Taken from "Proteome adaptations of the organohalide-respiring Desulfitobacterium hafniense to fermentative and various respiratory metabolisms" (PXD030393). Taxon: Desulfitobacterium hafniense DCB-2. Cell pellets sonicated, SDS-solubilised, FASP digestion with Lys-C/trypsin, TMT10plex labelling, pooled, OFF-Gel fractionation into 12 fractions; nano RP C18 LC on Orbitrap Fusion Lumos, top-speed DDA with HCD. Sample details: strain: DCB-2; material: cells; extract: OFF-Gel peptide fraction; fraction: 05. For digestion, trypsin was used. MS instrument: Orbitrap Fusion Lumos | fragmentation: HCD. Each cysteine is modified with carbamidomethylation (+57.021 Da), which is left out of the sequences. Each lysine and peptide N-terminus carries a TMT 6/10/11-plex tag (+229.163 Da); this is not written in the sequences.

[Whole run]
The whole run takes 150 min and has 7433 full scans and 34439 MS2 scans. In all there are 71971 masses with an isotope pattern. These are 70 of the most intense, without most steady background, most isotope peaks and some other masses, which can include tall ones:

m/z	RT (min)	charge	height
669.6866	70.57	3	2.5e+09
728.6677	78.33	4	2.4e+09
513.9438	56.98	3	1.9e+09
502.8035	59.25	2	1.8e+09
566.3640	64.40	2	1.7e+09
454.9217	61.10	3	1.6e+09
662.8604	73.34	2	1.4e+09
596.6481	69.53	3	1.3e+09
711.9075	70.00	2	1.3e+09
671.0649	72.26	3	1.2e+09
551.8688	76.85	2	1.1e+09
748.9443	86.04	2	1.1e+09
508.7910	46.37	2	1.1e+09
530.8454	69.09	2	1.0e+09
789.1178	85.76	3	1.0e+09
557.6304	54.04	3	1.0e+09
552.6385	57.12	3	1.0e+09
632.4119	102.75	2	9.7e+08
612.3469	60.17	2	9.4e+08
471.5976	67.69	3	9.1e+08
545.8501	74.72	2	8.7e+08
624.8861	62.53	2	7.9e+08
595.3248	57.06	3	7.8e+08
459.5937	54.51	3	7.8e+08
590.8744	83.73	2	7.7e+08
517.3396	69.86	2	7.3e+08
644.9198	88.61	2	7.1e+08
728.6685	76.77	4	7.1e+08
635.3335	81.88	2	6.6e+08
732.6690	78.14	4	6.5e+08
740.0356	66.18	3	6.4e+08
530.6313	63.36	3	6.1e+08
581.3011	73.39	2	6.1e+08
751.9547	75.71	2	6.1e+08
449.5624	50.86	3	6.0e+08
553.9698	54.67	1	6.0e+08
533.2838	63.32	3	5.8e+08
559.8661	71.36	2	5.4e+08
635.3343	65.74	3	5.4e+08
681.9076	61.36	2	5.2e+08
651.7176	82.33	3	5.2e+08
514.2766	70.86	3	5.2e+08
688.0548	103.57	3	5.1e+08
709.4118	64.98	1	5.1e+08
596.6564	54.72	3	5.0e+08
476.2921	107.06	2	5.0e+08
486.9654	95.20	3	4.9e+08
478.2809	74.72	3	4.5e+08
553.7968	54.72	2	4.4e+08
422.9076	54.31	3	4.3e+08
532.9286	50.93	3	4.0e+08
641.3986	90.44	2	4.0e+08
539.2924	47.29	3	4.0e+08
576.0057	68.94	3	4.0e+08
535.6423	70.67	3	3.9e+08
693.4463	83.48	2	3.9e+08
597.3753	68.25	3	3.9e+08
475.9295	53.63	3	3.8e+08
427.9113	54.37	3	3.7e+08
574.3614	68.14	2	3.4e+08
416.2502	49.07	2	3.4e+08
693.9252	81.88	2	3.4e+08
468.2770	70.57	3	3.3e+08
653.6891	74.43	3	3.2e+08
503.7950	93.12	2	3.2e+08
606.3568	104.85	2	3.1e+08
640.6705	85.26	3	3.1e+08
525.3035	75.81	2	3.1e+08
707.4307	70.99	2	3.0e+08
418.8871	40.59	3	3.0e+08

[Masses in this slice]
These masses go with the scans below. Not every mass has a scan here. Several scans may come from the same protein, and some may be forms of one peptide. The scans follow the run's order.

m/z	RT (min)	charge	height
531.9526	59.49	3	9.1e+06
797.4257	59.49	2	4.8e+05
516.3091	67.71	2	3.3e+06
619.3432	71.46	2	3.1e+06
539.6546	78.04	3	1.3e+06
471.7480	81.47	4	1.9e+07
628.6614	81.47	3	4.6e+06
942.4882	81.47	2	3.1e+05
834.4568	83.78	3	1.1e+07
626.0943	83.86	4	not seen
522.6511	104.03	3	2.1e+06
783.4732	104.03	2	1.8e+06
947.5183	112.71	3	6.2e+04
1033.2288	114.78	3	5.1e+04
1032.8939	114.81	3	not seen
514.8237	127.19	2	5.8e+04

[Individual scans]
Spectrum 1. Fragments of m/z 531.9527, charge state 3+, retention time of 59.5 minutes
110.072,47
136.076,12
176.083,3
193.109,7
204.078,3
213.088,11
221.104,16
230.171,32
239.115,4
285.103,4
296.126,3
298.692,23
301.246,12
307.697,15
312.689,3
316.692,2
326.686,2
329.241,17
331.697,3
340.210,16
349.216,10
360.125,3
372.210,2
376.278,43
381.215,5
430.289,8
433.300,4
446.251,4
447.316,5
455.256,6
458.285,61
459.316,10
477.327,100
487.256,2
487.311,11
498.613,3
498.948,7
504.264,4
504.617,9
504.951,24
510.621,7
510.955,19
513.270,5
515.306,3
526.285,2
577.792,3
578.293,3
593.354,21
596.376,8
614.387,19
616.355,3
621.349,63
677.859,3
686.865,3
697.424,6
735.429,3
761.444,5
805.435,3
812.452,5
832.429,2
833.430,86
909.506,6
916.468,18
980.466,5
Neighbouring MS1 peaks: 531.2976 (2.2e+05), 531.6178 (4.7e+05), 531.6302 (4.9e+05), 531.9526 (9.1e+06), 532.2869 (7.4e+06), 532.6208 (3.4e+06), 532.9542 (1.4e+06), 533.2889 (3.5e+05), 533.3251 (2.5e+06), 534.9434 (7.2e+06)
Putative peptide: VEYPDM[Oxidation]HTK
Probability: 99%
Alternative assignments: none
Source protein: Metal dependent phosphohydrolase (Dhaf_4279, B8FUL4)
Assigned peaks:
m/z 110.072: imm(H)
m/z 136.076: imm(Y)
m/z 213.088: internal-PD
m/z 221.104: internal-HT-H2O
m/z 230.171: whole tag
m/z 239.115: internal-HT
m/z 285.103: internal-M[Oxidation]H
m/z 298.692: y3-H2O++
m/z 301.246: a1
m/z 307.697: y3++
m/z 329.241: b1
m/z 349.216: y4-CH4SO++
m/z 360.125: internal-PDM[Oxidation]
m/z 372.210: y4-H2O++
m/z 376.278: y1
m/z 381.215: y4++
m/z 430.289: a2
m/z 455.256: y6-CH4SO++
m/z 458.285: b2
m/z 459.316: y2-H2O
m/z 477.327: y2
m/z 487.256: y6++
m/z 510.621: prec-CH4SO+++
m/z 593.354: a3
m/z 596.376: y3-H2O
m/z 614.387: y3
m/z 621.349: b3
m/z 697.424: y4-CH4SO
m/z 805.435: a5
m/z 812.452: y5-CH4SO
m/z 833.430: b5
m/z 909.506: y6-CH4SO
m/z 916.468: b6-CH4SO
m/z 980.466: b6

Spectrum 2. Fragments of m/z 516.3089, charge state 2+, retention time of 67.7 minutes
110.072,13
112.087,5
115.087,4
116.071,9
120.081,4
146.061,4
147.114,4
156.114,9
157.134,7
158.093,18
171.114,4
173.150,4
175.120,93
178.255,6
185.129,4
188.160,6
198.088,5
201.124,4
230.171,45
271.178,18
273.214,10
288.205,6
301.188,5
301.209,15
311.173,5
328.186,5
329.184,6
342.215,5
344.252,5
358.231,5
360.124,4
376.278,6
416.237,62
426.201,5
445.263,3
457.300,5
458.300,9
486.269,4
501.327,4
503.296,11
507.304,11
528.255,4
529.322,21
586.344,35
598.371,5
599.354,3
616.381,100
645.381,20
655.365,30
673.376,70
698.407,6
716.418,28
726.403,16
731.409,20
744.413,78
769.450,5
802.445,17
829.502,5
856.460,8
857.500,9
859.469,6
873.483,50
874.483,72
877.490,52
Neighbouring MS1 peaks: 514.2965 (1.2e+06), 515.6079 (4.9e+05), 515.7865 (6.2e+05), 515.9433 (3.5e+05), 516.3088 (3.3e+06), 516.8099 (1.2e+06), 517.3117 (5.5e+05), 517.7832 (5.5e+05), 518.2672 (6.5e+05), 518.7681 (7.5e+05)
Putative peptide: ADLGSAIR
Probability: 99%
Alternative assignments: none
Source protein: Transcriptional regulator, XRE family (Dhaf_1035, B8FZM1)
Assigned peaks:
m/z 112.087: imm(R-NH3)
m/z 157.134: internal-AI-CO
m/z 158.093: y1-NH3
m/z 171.114: internal-LG
m/z 175.120: y1
m/z 185.129: internal-AI
m/z 230.171: whole tag
m/z 271.178: y2-NH3
m/z 273.214: a1
m/z 288.205: y2
m/z 301.209: b1
m/z 329.184: internal-LGSA
m/z 342.215: y3-NH3
m/z 416.237: b2
m/z 486.269: y5-NH3
m/z 501.327: a3
m/z 503.296: y5
m/z 507.304: prec-H2O++
m/z 529.322: b3
m/z 586.344: b4
m/z 598.371: y6-H2O
m/z 599.354: y6-NH3
m/z 616.381: y6
m/z 645.381: a5
m/z 655.365: b5-H2O
m/z 673.376: b5
m/z 716.418: a6
m/z 726.403: b6-H2O
m/z 731.409: y7
m/z 744.413: b6
m/z 829.502: a7
m/z 857.500: b7

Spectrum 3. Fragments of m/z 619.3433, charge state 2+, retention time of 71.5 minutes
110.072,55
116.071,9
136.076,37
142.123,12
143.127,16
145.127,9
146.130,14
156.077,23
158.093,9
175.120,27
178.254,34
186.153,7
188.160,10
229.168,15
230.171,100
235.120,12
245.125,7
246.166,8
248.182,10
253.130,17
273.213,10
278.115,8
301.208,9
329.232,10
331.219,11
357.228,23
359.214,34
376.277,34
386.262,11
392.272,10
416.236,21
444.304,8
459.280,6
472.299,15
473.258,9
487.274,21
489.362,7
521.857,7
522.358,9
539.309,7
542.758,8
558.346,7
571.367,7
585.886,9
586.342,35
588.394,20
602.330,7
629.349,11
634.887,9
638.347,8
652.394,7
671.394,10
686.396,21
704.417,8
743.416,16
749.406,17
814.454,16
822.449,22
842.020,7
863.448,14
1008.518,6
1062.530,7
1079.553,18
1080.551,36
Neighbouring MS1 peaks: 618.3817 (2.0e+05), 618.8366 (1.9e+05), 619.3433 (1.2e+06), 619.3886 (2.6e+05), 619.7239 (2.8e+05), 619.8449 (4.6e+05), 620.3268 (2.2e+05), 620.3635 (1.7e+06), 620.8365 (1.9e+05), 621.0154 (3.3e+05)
Putative peptide: ADAVYNLSR
Probability: 99%
Alternative assignments: none
Source protein: Homoserine kinase (thrB, B8FU92)
Assigned peaks:
m/z 136.076: imm(Y)
m/z 158.093: y1-NH3
m/z 175.120: y1
m/z 230.171: whole tag
m/z 245.125: y2-NH3
m/z 273.213: a1
m/z 301.208: b1
m/z 357.228: y3-H2O
m/z 416.236: b2
m/z 459.280: a3
m/z 487.274: b3
m/z 558.346: a4
m/z 586.342: b4
m/z 749.406: b5
m/z 822.449: y7
m/z 863.448: b6

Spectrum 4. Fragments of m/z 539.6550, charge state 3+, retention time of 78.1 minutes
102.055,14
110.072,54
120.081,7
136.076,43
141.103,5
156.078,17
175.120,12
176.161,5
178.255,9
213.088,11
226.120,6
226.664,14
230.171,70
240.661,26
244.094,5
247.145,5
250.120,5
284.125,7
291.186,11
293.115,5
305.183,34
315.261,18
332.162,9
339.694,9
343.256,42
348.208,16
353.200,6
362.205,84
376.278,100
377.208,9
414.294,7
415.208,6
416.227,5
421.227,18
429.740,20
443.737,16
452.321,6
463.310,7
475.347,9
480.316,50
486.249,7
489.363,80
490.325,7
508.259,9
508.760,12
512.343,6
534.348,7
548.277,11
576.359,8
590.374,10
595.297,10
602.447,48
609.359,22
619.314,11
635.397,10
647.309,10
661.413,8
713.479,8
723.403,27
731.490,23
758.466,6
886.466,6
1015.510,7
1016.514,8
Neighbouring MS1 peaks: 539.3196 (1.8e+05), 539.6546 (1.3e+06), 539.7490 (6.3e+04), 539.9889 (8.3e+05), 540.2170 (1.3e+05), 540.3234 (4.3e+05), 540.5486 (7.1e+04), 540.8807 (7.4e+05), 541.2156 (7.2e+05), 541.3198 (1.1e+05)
Putative peptide: IHENYELLK
Probability: 99%
Alternative assignments: none
Source protein: Homoserine kinase (thrB, B8FU92)
Assigned peaks:
m/z 102.055: imm(E)
m/z 110.072: imm(H)
m/z 136.076: imm(Y)
m/z 230.171: whole tag
m/z 240.661: b2++
m/z 244.094: internal-EN
m/z 293.115: internal-YE
m/z 305.183: b3++
m/z 315.261: a1
m/z 343.256: b1
m/z 353.200: b4-H2O++
m/z 362.205: b4++
m/z 376.278: y1
m/z 443.737: b5++
m/z 452.321: a2
m/z 480.316: b2
m/z 489.363: y2
m/z 508.259: b6++
m/z 602.447: y3
m/z 609.359: b3
m/z 713.479: y4-H2O
m/z 723.403: b4
m/z 731.490: y4
m/z 886.466: b5
m/z 1015.510: b6
m/z 1016.514: b6 iso1

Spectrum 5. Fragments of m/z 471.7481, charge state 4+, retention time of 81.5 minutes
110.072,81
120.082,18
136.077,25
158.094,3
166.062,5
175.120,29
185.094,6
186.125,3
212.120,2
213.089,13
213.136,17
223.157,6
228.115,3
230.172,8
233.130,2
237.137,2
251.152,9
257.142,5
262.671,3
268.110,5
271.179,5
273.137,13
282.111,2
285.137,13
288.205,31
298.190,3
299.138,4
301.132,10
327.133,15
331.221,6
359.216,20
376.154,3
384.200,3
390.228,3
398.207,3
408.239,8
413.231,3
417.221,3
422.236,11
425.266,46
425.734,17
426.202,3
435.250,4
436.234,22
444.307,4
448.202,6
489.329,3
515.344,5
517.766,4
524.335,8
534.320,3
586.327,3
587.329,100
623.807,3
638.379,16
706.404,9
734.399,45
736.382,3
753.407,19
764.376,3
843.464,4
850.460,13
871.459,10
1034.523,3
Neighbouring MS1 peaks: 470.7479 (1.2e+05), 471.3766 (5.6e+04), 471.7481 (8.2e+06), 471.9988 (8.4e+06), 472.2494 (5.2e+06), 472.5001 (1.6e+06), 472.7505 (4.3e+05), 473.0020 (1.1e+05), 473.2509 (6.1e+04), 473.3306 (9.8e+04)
Putative peptide: ELDFHYPDNVHLR
Probability: 99%
Alternative assignments: none
Source protein: Acetolactate synthase (Dhaf_3617, B8FQU7)
Assigned peaks:
m/z 110.072: imm(H)
m/z 120.082: imm(F)
m/z 136.077: imm(Y)
m/z 158.094: y1-NH3
m/z 175.120: y1
m/z 185.094: internal-PD-CO
m/z 213.089: internal-PD
m/z 213.136: y3++
m/z 223.157: internal-HL-CO
m/z 230.172: whole tag
m/z 237.137: internal-VH
m/z 251.152: internal-HL
m/z 257.142: internal-FH-CO
m/z 262.671: y4++
m/z 271.179: y2-NH3
m/z 273.137: internal-HY-CO
m/z 285.137: internal-FH
m/z 288.205: y2
m/z 301.132: internal-HY
m/z 327.133: internal-PDN
m/z 331.221: a1
m/z 359.216: b1
m/z 376.154: internal-YPD
m/z 384.200: y9+++
m/z 408.239: y3-NH3
m/z 417.221: y7-NH3++
m/z 425.266: y3
m/z 425.734: y7++
m/z 426.202: internal-PDNV
m/z 436.234: b5++
m/z 444.307: a2
m/z 448.202: internal-FHY
m/z 517.766: b6++
m/z 524.335: y4
m/z 587.329: b3
m/z 623.807: b8++
m/z 638.379: y5
m/z 706.404: a4
m/z 734.399: b4
m/z 736.382: y6-NH3
m/z 753.407: y6
m/z 843.464: a5
m/z 850.460: y7
m/z 871.459: b5
m/z 1034.523: b6

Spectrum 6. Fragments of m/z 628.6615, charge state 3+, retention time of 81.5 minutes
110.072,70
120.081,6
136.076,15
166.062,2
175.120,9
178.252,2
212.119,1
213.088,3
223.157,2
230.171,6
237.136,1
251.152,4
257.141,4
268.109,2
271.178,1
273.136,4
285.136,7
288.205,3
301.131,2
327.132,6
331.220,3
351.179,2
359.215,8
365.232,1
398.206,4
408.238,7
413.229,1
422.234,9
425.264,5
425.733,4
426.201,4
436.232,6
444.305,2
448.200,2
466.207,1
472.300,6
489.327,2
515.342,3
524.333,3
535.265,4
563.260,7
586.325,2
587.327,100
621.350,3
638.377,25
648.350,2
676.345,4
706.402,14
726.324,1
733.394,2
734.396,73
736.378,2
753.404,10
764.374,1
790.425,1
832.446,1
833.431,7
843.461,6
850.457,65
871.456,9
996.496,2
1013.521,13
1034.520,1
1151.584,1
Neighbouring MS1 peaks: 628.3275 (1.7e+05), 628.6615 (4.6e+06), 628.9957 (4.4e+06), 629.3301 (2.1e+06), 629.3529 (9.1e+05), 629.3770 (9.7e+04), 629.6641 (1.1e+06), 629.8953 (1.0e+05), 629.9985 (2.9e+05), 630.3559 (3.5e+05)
Same neutral mass as scan 5, in a different charge state and at about the same time. Shared peaks include scan 5's y1, y2, y3, y4, y5, y6, y7 and y7++.
Putative peptide: ELDFHYPDNVHLR
Probability: 99%
Alternative assignments: none
Source protein: Acetolactate synthase (Dhaf_3617, B8FQU7)
Assigned peaks:
m/z 110.072: imm(H)
m/z 120.081: imm(F)
m/z 136.076: imm(Y)
m/z 175.120: y1
m/z 213.088: internal-PD
m/z 223.157: internal-HL-CO
m/z 230.171: whole tag
m/z 237.136: internal-VH
m/z 251.152: internal-HL
m/z 257.141: internal-FH-CO
m/z 271.178: y2-NH3
m/z 273.136: internal-HY-CO
m/z 285.136: internal-FH
m/z 288.205: y2
m/z 301.131: internal-HY
m/z 327.132: internal-PDN
m/z 331.220: a1
m/z 351.179: internal-NVH
m/z 359.215: b1
m/z 408.238: y3-NH3
m/z 425.264: y3
m/z 425.733: y7++
m/z 426.201: internal-PDNV
m/z 436.232: b5++
m/z 444.305: a2
m/z 448.200: internal-FHY
m/z 466.207: internal-DNVH
m/z 472.300: b2
m/z 524.333: y4
m/z 563.260: internal-PDNVH
m/z 587.327: b3
m/z 621.350: y5-NH3
m/z 638.377: y5
m/z 676.345: internal-PDNVHL
m/z 706.402: a4
m/z 734.396: b4
m/z 736.378: y6-NH3
m/z 753.404: y6
m/z 832.446: y7-H2O
m/z 833.431: y7-NH3
m/z 843.461: a5
m/z 850.457: y7
m/z 871.456: b5
m/z 996.496: y8-NH3
m/z 1013.521: y8
m/z 1034.520: b6

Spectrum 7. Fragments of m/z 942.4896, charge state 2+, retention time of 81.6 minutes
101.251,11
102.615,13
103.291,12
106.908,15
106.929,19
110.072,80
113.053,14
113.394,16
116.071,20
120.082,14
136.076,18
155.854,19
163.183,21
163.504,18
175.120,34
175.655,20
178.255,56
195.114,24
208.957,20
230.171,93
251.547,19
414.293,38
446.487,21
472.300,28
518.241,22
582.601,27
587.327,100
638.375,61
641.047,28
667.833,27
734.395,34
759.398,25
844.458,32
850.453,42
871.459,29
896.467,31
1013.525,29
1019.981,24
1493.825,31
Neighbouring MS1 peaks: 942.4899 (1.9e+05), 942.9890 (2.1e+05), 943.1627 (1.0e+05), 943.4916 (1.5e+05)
Same neutral mass as scan 5, in a different charge state and at about the same time. Shared peaks include scan 5's b3, b4, b5, y1, y5 and y7.
Putative peptide: ELDFHYPDNVHLR
Probability: 99%
Alternative assignments: none
Source protein: Acetolactate synthase (Dhaf_3617, B8FQU7)
Assigned peaks:
m/z 110.072: imm(H)
m/z 120.082: imm(F)
m/z 136.076: imm(Y)
m/z 175.120: y1
m/z 230.171: whole tag
m/z 472.300: b2
m/z 587.327: b3
m/z 638.375: y5
m/z 734.395: b4
m/z 850.453: y7
m/z 871.459: b5
m/z 1013.525: y8

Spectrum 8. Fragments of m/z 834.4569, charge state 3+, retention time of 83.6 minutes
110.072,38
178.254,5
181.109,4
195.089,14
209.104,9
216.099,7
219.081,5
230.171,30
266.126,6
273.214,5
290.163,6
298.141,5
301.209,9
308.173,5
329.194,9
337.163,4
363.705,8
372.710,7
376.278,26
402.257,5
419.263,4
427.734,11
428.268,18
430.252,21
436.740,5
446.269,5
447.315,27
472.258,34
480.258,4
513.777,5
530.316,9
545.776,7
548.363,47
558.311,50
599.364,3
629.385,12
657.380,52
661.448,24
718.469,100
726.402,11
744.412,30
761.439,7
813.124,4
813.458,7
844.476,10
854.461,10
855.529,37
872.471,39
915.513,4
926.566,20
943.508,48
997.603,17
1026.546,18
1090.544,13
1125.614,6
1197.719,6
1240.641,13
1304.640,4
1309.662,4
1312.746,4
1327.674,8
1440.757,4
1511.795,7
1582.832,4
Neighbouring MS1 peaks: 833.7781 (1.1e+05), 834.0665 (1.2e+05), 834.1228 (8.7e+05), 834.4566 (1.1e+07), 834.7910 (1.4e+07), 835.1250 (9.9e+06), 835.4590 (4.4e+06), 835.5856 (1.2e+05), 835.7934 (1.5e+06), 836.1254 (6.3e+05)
Putative peptide: AEQVSQAM[Oxidation]VDSLAAHGLTAK
Probability: 99%
Alternative assignments: none
Source protein: Homoserine kinase (thrB, B8FU92)
Assigned peaks:
m/z 110.072: imm(H)
m/z 181.109: internal-AH-CO
m/z 195.089: internal-HG
m/z 209.104: internal-AH
m/z 216.099: internal-SQ
m/z 219.081: internal-AM[Oxidation]
m/z 230.171: whole tag
m/z 266.126: internal-AHG
m/z 273.214: a1
m/z 301.209: b1
m/z 308.173: internal-HGL
m/z 337.163: internal-AAHG
m/z 376.278: y1
m/z 402.257: a2
m/z 419.263: y6-H2O++
m/z 428.268: y6++
m/z 430.252: b2
m/z 447.315: y2
m/z 530.316: a3
m/z 548.363: y3
m/z 558.311: b3
m/z 599.364: y10++
m/z 629.385: a4
m/z 657.380: b4
m/z 661.448: y4
m/z 718.469: y5
m/z 726.402: b5-H2O
m/z 744.412: b5
m/z 813.124: prec-CH4SO+++
m/z 813.458: prec-CH4SO+++ iso1
m/z 844.476: a6
m/z 854.461: b6-H2O
m/z 855.529: y6
m/z 872.471: b6
m/z 915.513: a7
m/z 926.566: y7
m/z 943.508: b7
m/z 997.603: y8
m/z 1026.546: b8-CH4SO
m/z 1090.544: b8
m/z 1125.614: b9-CH4SO
m/z 1197.719: y10
m/z 1240.641: b10-CH4SO
m/z 1304.640: b10
m/z 1312.746: y11
m/z 1327.674: b11-CH4SO
m/z 1440.757: b12-CH4SO
m/z 1511.795: b13-CH4SO
m/z 1582.832: b14-CH4SO

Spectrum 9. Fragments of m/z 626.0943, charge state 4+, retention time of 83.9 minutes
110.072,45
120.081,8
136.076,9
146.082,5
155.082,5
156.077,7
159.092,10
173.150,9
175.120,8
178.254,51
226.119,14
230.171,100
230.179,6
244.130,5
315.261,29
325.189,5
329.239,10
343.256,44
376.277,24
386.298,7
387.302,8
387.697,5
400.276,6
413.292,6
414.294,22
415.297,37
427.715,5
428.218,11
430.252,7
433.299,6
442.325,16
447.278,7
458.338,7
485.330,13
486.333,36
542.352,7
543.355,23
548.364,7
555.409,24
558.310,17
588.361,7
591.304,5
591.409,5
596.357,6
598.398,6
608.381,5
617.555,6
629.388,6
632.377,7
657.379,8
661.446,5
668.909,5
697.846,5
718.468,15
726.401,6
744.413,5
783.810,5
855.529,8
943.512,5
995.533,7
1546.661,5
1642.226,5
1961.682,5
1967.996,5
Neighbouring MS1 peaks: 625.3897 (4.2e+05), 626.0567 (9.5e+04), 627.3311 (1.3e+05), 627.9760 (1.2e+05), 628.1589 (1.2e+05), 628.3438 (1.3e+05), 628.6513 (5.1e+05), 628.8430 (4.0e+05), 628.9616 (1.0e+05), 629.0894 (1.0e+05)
The same neutral mass as scan 8, at another charge and at about the same time. Recurring here: that scan's b4, b5, b7, y1, y3, y4, y5 and y6.
Putative peptide: AEQVSQAM[Oxidation]VDSLAAHGLTAK
Probability: 99%
Alternative assignments: none
Source protein: Homoserine kinase (thrB, B8FU92)
Assigned peaks:
m/z 110.072: imm(H)
m/z 230.171: whole tag
m/z 376.277: y1
m/z 430.252: b2
m/z 548.364: y3
m/z 558.310: b3
m/z 629.388: a4
m/z 657.379: b4
m/z 661.446: y4
m/z 718.468: y5
m/z 726.401: b5-H2O
m/z 744.413: b5
m/z 855.529: y6
m/z 943.512: b7

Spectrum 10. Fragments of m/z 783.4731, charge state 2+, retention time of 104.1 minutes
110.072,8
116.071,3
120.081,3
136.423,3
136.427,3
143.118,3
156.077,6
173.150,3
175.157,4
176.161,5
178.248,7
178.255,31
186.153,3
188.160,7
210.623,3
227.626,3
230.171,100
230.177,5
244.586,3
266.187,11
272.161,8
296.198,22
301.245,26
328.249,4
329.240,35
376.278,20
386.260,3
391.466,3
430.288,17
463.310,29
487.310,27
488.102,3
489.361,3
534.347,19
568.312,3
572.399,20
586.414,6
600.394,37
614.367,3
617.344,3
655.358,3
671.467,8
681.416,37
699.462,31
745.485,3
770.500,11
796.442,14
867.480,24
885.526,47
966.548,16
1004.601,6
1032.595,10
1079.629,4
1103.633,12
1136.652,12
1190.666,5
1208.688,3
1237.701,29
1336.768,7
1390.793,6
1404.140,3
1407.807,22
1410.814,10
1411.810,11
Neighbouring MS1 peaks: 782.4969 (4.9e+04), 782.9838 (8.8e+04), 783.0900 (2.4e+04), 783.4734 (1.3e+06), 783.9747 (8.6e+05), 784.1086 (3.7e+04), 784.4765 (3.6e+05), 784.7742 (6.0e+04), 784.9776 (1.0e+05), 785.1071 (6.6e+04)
Putative peptide: VTGLVADFASK
Probability: 99%
Alternative assignments: none
Source protein: Acetolactate synthase (Dhaf_3617, B8FQU7)
Assigned peaks:
m/z 120.081: imm(F)
m/z 230.171: whole tag
m/z 272.161: internal-TGL
m/z 301.245: a1
m/z 329.240: b1
m/z 376.278: y1
m/z 430.288: b2
m/z 463.310: y2
m/z 487.310: b3
m/z 534.347: y3
m/z 572.399: a4
m/z 600.394: b4
m/z 671.467: a5
m/z 681.416: y4
m/z 699.462: b5
m/z 770.500: b6
m/z 796.442: y5
m/z 867.480: y6
m/z 885.526: b7
m/z 966.548: y7
m/z 1004.601: a8
m/z 1032.595: b8
m/z 1079.629: y8
m/z 1103.633: b9
m/z 1136.652: y9
m/z 1190.666: b10
m/z 1237.701: y10

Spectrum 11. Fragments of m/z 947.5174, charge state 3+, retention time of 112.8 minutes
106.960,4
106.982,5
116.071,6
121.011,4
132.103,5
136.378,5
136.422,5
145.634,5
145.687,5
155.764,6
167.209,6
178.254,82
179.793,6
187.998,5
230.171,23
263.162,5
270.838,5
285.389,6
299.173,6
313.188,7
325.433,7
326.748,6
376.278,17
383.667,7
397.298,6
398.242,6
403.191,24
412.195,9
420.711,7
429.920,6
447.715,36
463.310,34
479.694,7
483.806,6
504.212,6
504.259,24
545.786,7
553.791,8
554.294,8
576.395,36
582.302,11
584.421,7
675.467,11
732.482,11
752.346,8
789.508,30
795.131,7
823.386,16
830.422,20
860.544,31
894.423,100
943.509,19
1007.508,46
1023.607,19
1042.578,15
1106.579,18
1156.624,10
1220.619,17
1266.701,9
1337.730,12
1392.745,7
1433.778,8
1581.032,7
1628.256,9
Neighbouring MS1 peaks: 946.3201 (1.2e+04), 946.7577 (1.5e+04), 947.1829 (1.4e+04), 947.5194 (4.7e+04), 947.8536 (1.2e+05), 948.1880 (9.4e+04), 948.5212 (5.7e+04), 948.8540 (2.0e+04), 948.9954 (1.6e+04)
Putative peptide: GM[Oxidation]GSSSAAIVGGLVAANEYAGGVLSK
Probability: 99%
Alternative assignments: none
Source protein: Homoserine kinase (thrB, B8FU92)
Assigned peaks:
m/z 230.171: whole tag
m/z 376.278: y1
m/z 463.310: y2
m/z 576.395: y3
m/z 675.467: y4
m/z 732.482: y5
m/z 752.346: b6
m/z 789.508: y6
m/z 823.386: b7
m/z 830.422: b8-CH4SO
m/z 860.544: y7
m/z 894.423: b8
m/z 943.509: b9-CH4SO
m/z 1007.508: b9
m/z 1023.607: y8
m/z 1042.578: b10-CH4SO
m/z 1106.579: b10
m/z 1156.624: b12-CH4SO
m/z 1220.619: b12
m/z 1266.701: y10
m/z 1337.730: y11

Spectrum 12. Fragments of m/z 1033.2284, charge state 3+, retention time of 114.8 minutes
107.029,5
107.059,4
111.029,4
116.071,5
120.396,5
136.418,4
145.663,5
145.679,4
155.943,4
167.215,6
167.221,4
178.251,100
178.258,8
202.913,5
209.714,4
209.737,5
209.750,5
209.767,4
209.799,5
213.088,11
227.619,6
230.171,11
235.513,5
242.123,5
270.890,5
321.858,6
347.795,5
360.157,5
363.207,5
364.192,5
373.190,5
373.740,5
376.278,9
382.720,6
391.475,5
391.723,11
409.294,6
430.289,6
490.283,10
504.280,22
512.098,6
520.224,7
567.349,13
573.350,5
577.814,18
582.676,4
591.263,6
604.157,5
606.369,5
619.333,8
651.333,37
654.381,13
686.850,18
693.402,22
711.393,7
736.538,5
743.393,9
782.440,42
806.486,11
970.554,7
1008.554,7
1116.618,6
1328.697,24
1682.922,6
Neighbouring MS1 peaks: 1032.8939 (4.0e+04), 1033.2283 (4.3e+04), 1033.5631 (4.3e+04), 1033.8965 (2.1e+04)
Putative peptide: TVHSQPQFM[Oxidation]ALAIVPDFYLSTEK selected as M+1
Probability: 99%
Alternative assignments: none
Source protein: Homoserine kinase (thrB, B8FU92)
Assigned peaks:
m/z 213.088: internal-PD
m/z 230.171: whole tag
m/z 360.157: internal-PDF
m/z 373.190: internal-PQF
m/z 376.278: y1
m/z 382.720: b5-H2O++
m/z 391.723: b5++
m/z 430.289: b2
m/z 504.280: b7++
m/z 520.224: internal-PQFM[Oxidation]
m/z 567.349: b3
m/z 577.814: b8++
m/z 591.263: internal-PQFM[Oxidation]A
m/z 606.369: y3
m/z 651.333: b9++
m/z 654.381: b4
m/z 686.850: b10++
m/z 693.402: y4
m/z 743.393: b11++
m/z 782.440: b5
m/z 806.486: y5
m/z 1116.618: y7
m/z 1328.697: y9

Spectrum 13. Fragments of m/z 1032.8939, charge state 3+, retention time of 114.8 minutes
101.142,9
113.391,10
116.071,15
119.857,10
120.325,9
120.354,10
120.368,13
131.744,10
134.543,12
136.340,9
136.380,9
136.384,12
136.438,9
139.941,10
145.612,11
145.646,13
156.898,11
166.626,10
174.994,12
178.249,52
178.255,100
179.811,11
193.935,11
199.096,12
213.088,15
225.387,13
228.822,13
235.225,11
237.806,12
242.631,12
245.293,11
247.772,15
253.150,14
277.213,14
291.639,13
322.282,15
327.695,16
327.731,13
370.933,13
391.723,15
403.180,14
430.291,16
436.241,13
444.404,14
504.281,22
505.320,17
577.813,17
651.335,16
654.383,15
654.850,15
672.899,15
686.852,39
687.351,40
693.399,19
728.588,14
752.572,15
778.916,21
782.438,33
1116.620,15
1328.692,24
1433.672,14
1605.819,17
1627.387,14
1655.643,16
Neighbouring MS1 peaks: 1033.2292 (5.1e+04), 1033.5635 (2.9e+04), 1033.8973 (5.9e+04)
Putative peptide: TVHSQPQFM[Oxidation]ALAIVPDFYLSTEK
Probability: 99%
Alternative assignments: none
Source protein: Homoserine kinase (thrB, B8FU92)
Assigned peaks:
m/z 327.695: b4++
m/z 391.723: b5++
m/z 430.291: b2
m/z 504.281: b7++
m/z 505.320: y2
m/z 577.813: b8++
m/z 651.335: b9++
m/z 654.383: b4
m/z 686.852: b10++
m/z 687.351: b10++ iso1
m/z 693.399: y4
m/z 778.916: b12++
m/z 782.438: b5
m/z 1116.620: y7
m/z 1328.692: y9

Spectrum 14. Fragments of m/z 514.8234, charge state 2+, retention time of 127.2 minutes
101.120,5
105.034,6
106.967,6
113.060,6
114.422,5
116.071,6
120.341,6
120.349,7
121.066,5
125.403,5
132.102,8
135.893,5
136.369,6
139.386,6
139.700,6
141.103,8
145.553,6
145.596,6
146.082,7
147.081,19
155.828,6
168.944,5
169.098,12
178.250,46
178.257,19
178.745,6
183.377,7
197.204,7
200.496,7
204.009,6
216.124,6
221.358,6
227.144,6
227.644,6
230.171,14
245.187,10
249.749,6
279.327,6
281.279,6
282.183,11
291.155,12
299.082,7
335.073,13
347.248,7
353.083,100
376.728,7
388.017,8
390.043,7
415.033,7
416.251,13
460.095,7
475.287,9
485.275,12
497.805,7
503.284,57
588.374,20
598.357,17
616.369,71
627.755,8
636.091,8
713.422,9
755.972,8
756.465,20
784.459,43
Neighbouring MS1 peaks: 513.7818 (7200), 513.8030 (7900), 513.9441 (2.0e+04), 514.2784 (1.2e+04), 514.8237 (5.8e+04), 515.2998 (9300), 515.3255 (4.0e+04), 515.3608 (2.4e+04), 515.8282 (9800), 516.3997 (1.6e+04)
Putative peptide: WSIPALL
Probability: 75%
Alternative assignments: WSIPALI - 20%
The sequence fits with Ile and with Leu.
Source protein: Acetolactate synthase (Dhaf_3617, B8FQU7)
Assigned peaks under the best match:
m/z 132.102: y1
m/z 230.171: whole tag
m/z 245.187: y2
m/z 282.183: internal-IPA
m/z 416.251: b1
m/z 475.287: a2
m/z 485.275: b2-H2O
m/z 503.284: b2
m/z 588.374: a3
m/z 598.357: b3-H2O
m/z 616.369: b3
m/z 713.422: b4
m/z 756.465: a5
m/z 784.459: b5

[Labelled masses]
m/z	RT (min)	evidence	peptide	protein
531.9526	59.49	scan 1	VEYPDM[Oxidation]HTK	Metal dependent phosphohydrolase (B8FUL4)
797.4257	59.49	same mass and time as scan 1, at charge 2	VEYPDM[Oxidation]HTK	Metal dependent phosphohydrolase (B8FUL4)
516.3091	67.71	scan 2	ADLGSAIR	Transcriptional regulator, XRE family (B8FZM1)
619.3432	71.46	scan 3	ADAVYNLSR	thrB
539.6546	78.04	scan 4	IHENYELLK	thrB
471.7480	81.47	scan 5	ELDFHYPDNVHLR	Acetolactate synthase (B8FQU7)
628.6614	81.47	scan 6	ELDFHYPDNVHLR	Acetolactate synthase (B8FQU7)
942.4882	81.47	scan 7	ELDFHYPDNVHLR	Acetolactate synthase (B8FQU7)
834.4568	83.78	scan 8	AEQVSQAM[Oxidation]VDSLAAHGLTAK	thrB
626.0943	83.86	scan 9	AEQVSQAM[Oxidation]VDSLAAHGLTAK	thrB
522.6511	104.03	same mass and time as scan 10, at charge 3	VTGLVADFASK	Acetolactate synthase (B8FQU7)
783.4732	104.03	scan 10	VTGLVADFASK	Acetolactate synthase (B8FQU7)
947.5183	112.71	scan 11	GM[Oxidation]GSSSAAIVGGLVAANEYAGGVLSK	thrB
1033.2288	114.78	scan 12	TVHSQPQFM[Oxidation]ALAIVPDFYLSTEK selected as M+1	thrB
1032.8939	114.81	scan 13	TVHSQPQFM[Oxidation]ALAIVPDFYLSTEK	thrB
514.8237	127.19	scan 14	WSIPALL (I or L uncertain)	Acetolactate synthase (B8FQU7)

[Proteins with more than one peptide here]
- Scans 3, 4, 8, 9, 11, 12 and 13: 5 peptides of Homoserine kinase (thrB, B8FU92). These scans cover residues 89-114, 153-175, 187-195, 204-212 and 264-283 of its 297 residues.
- Scans 5, 6, 7, 10 and 14: 3 peptides of Acetolactate synthase (Dhaf_3617, B8FQU7). These scans cover residues 167-179, 283-293 and 322-328 of its 563 residues.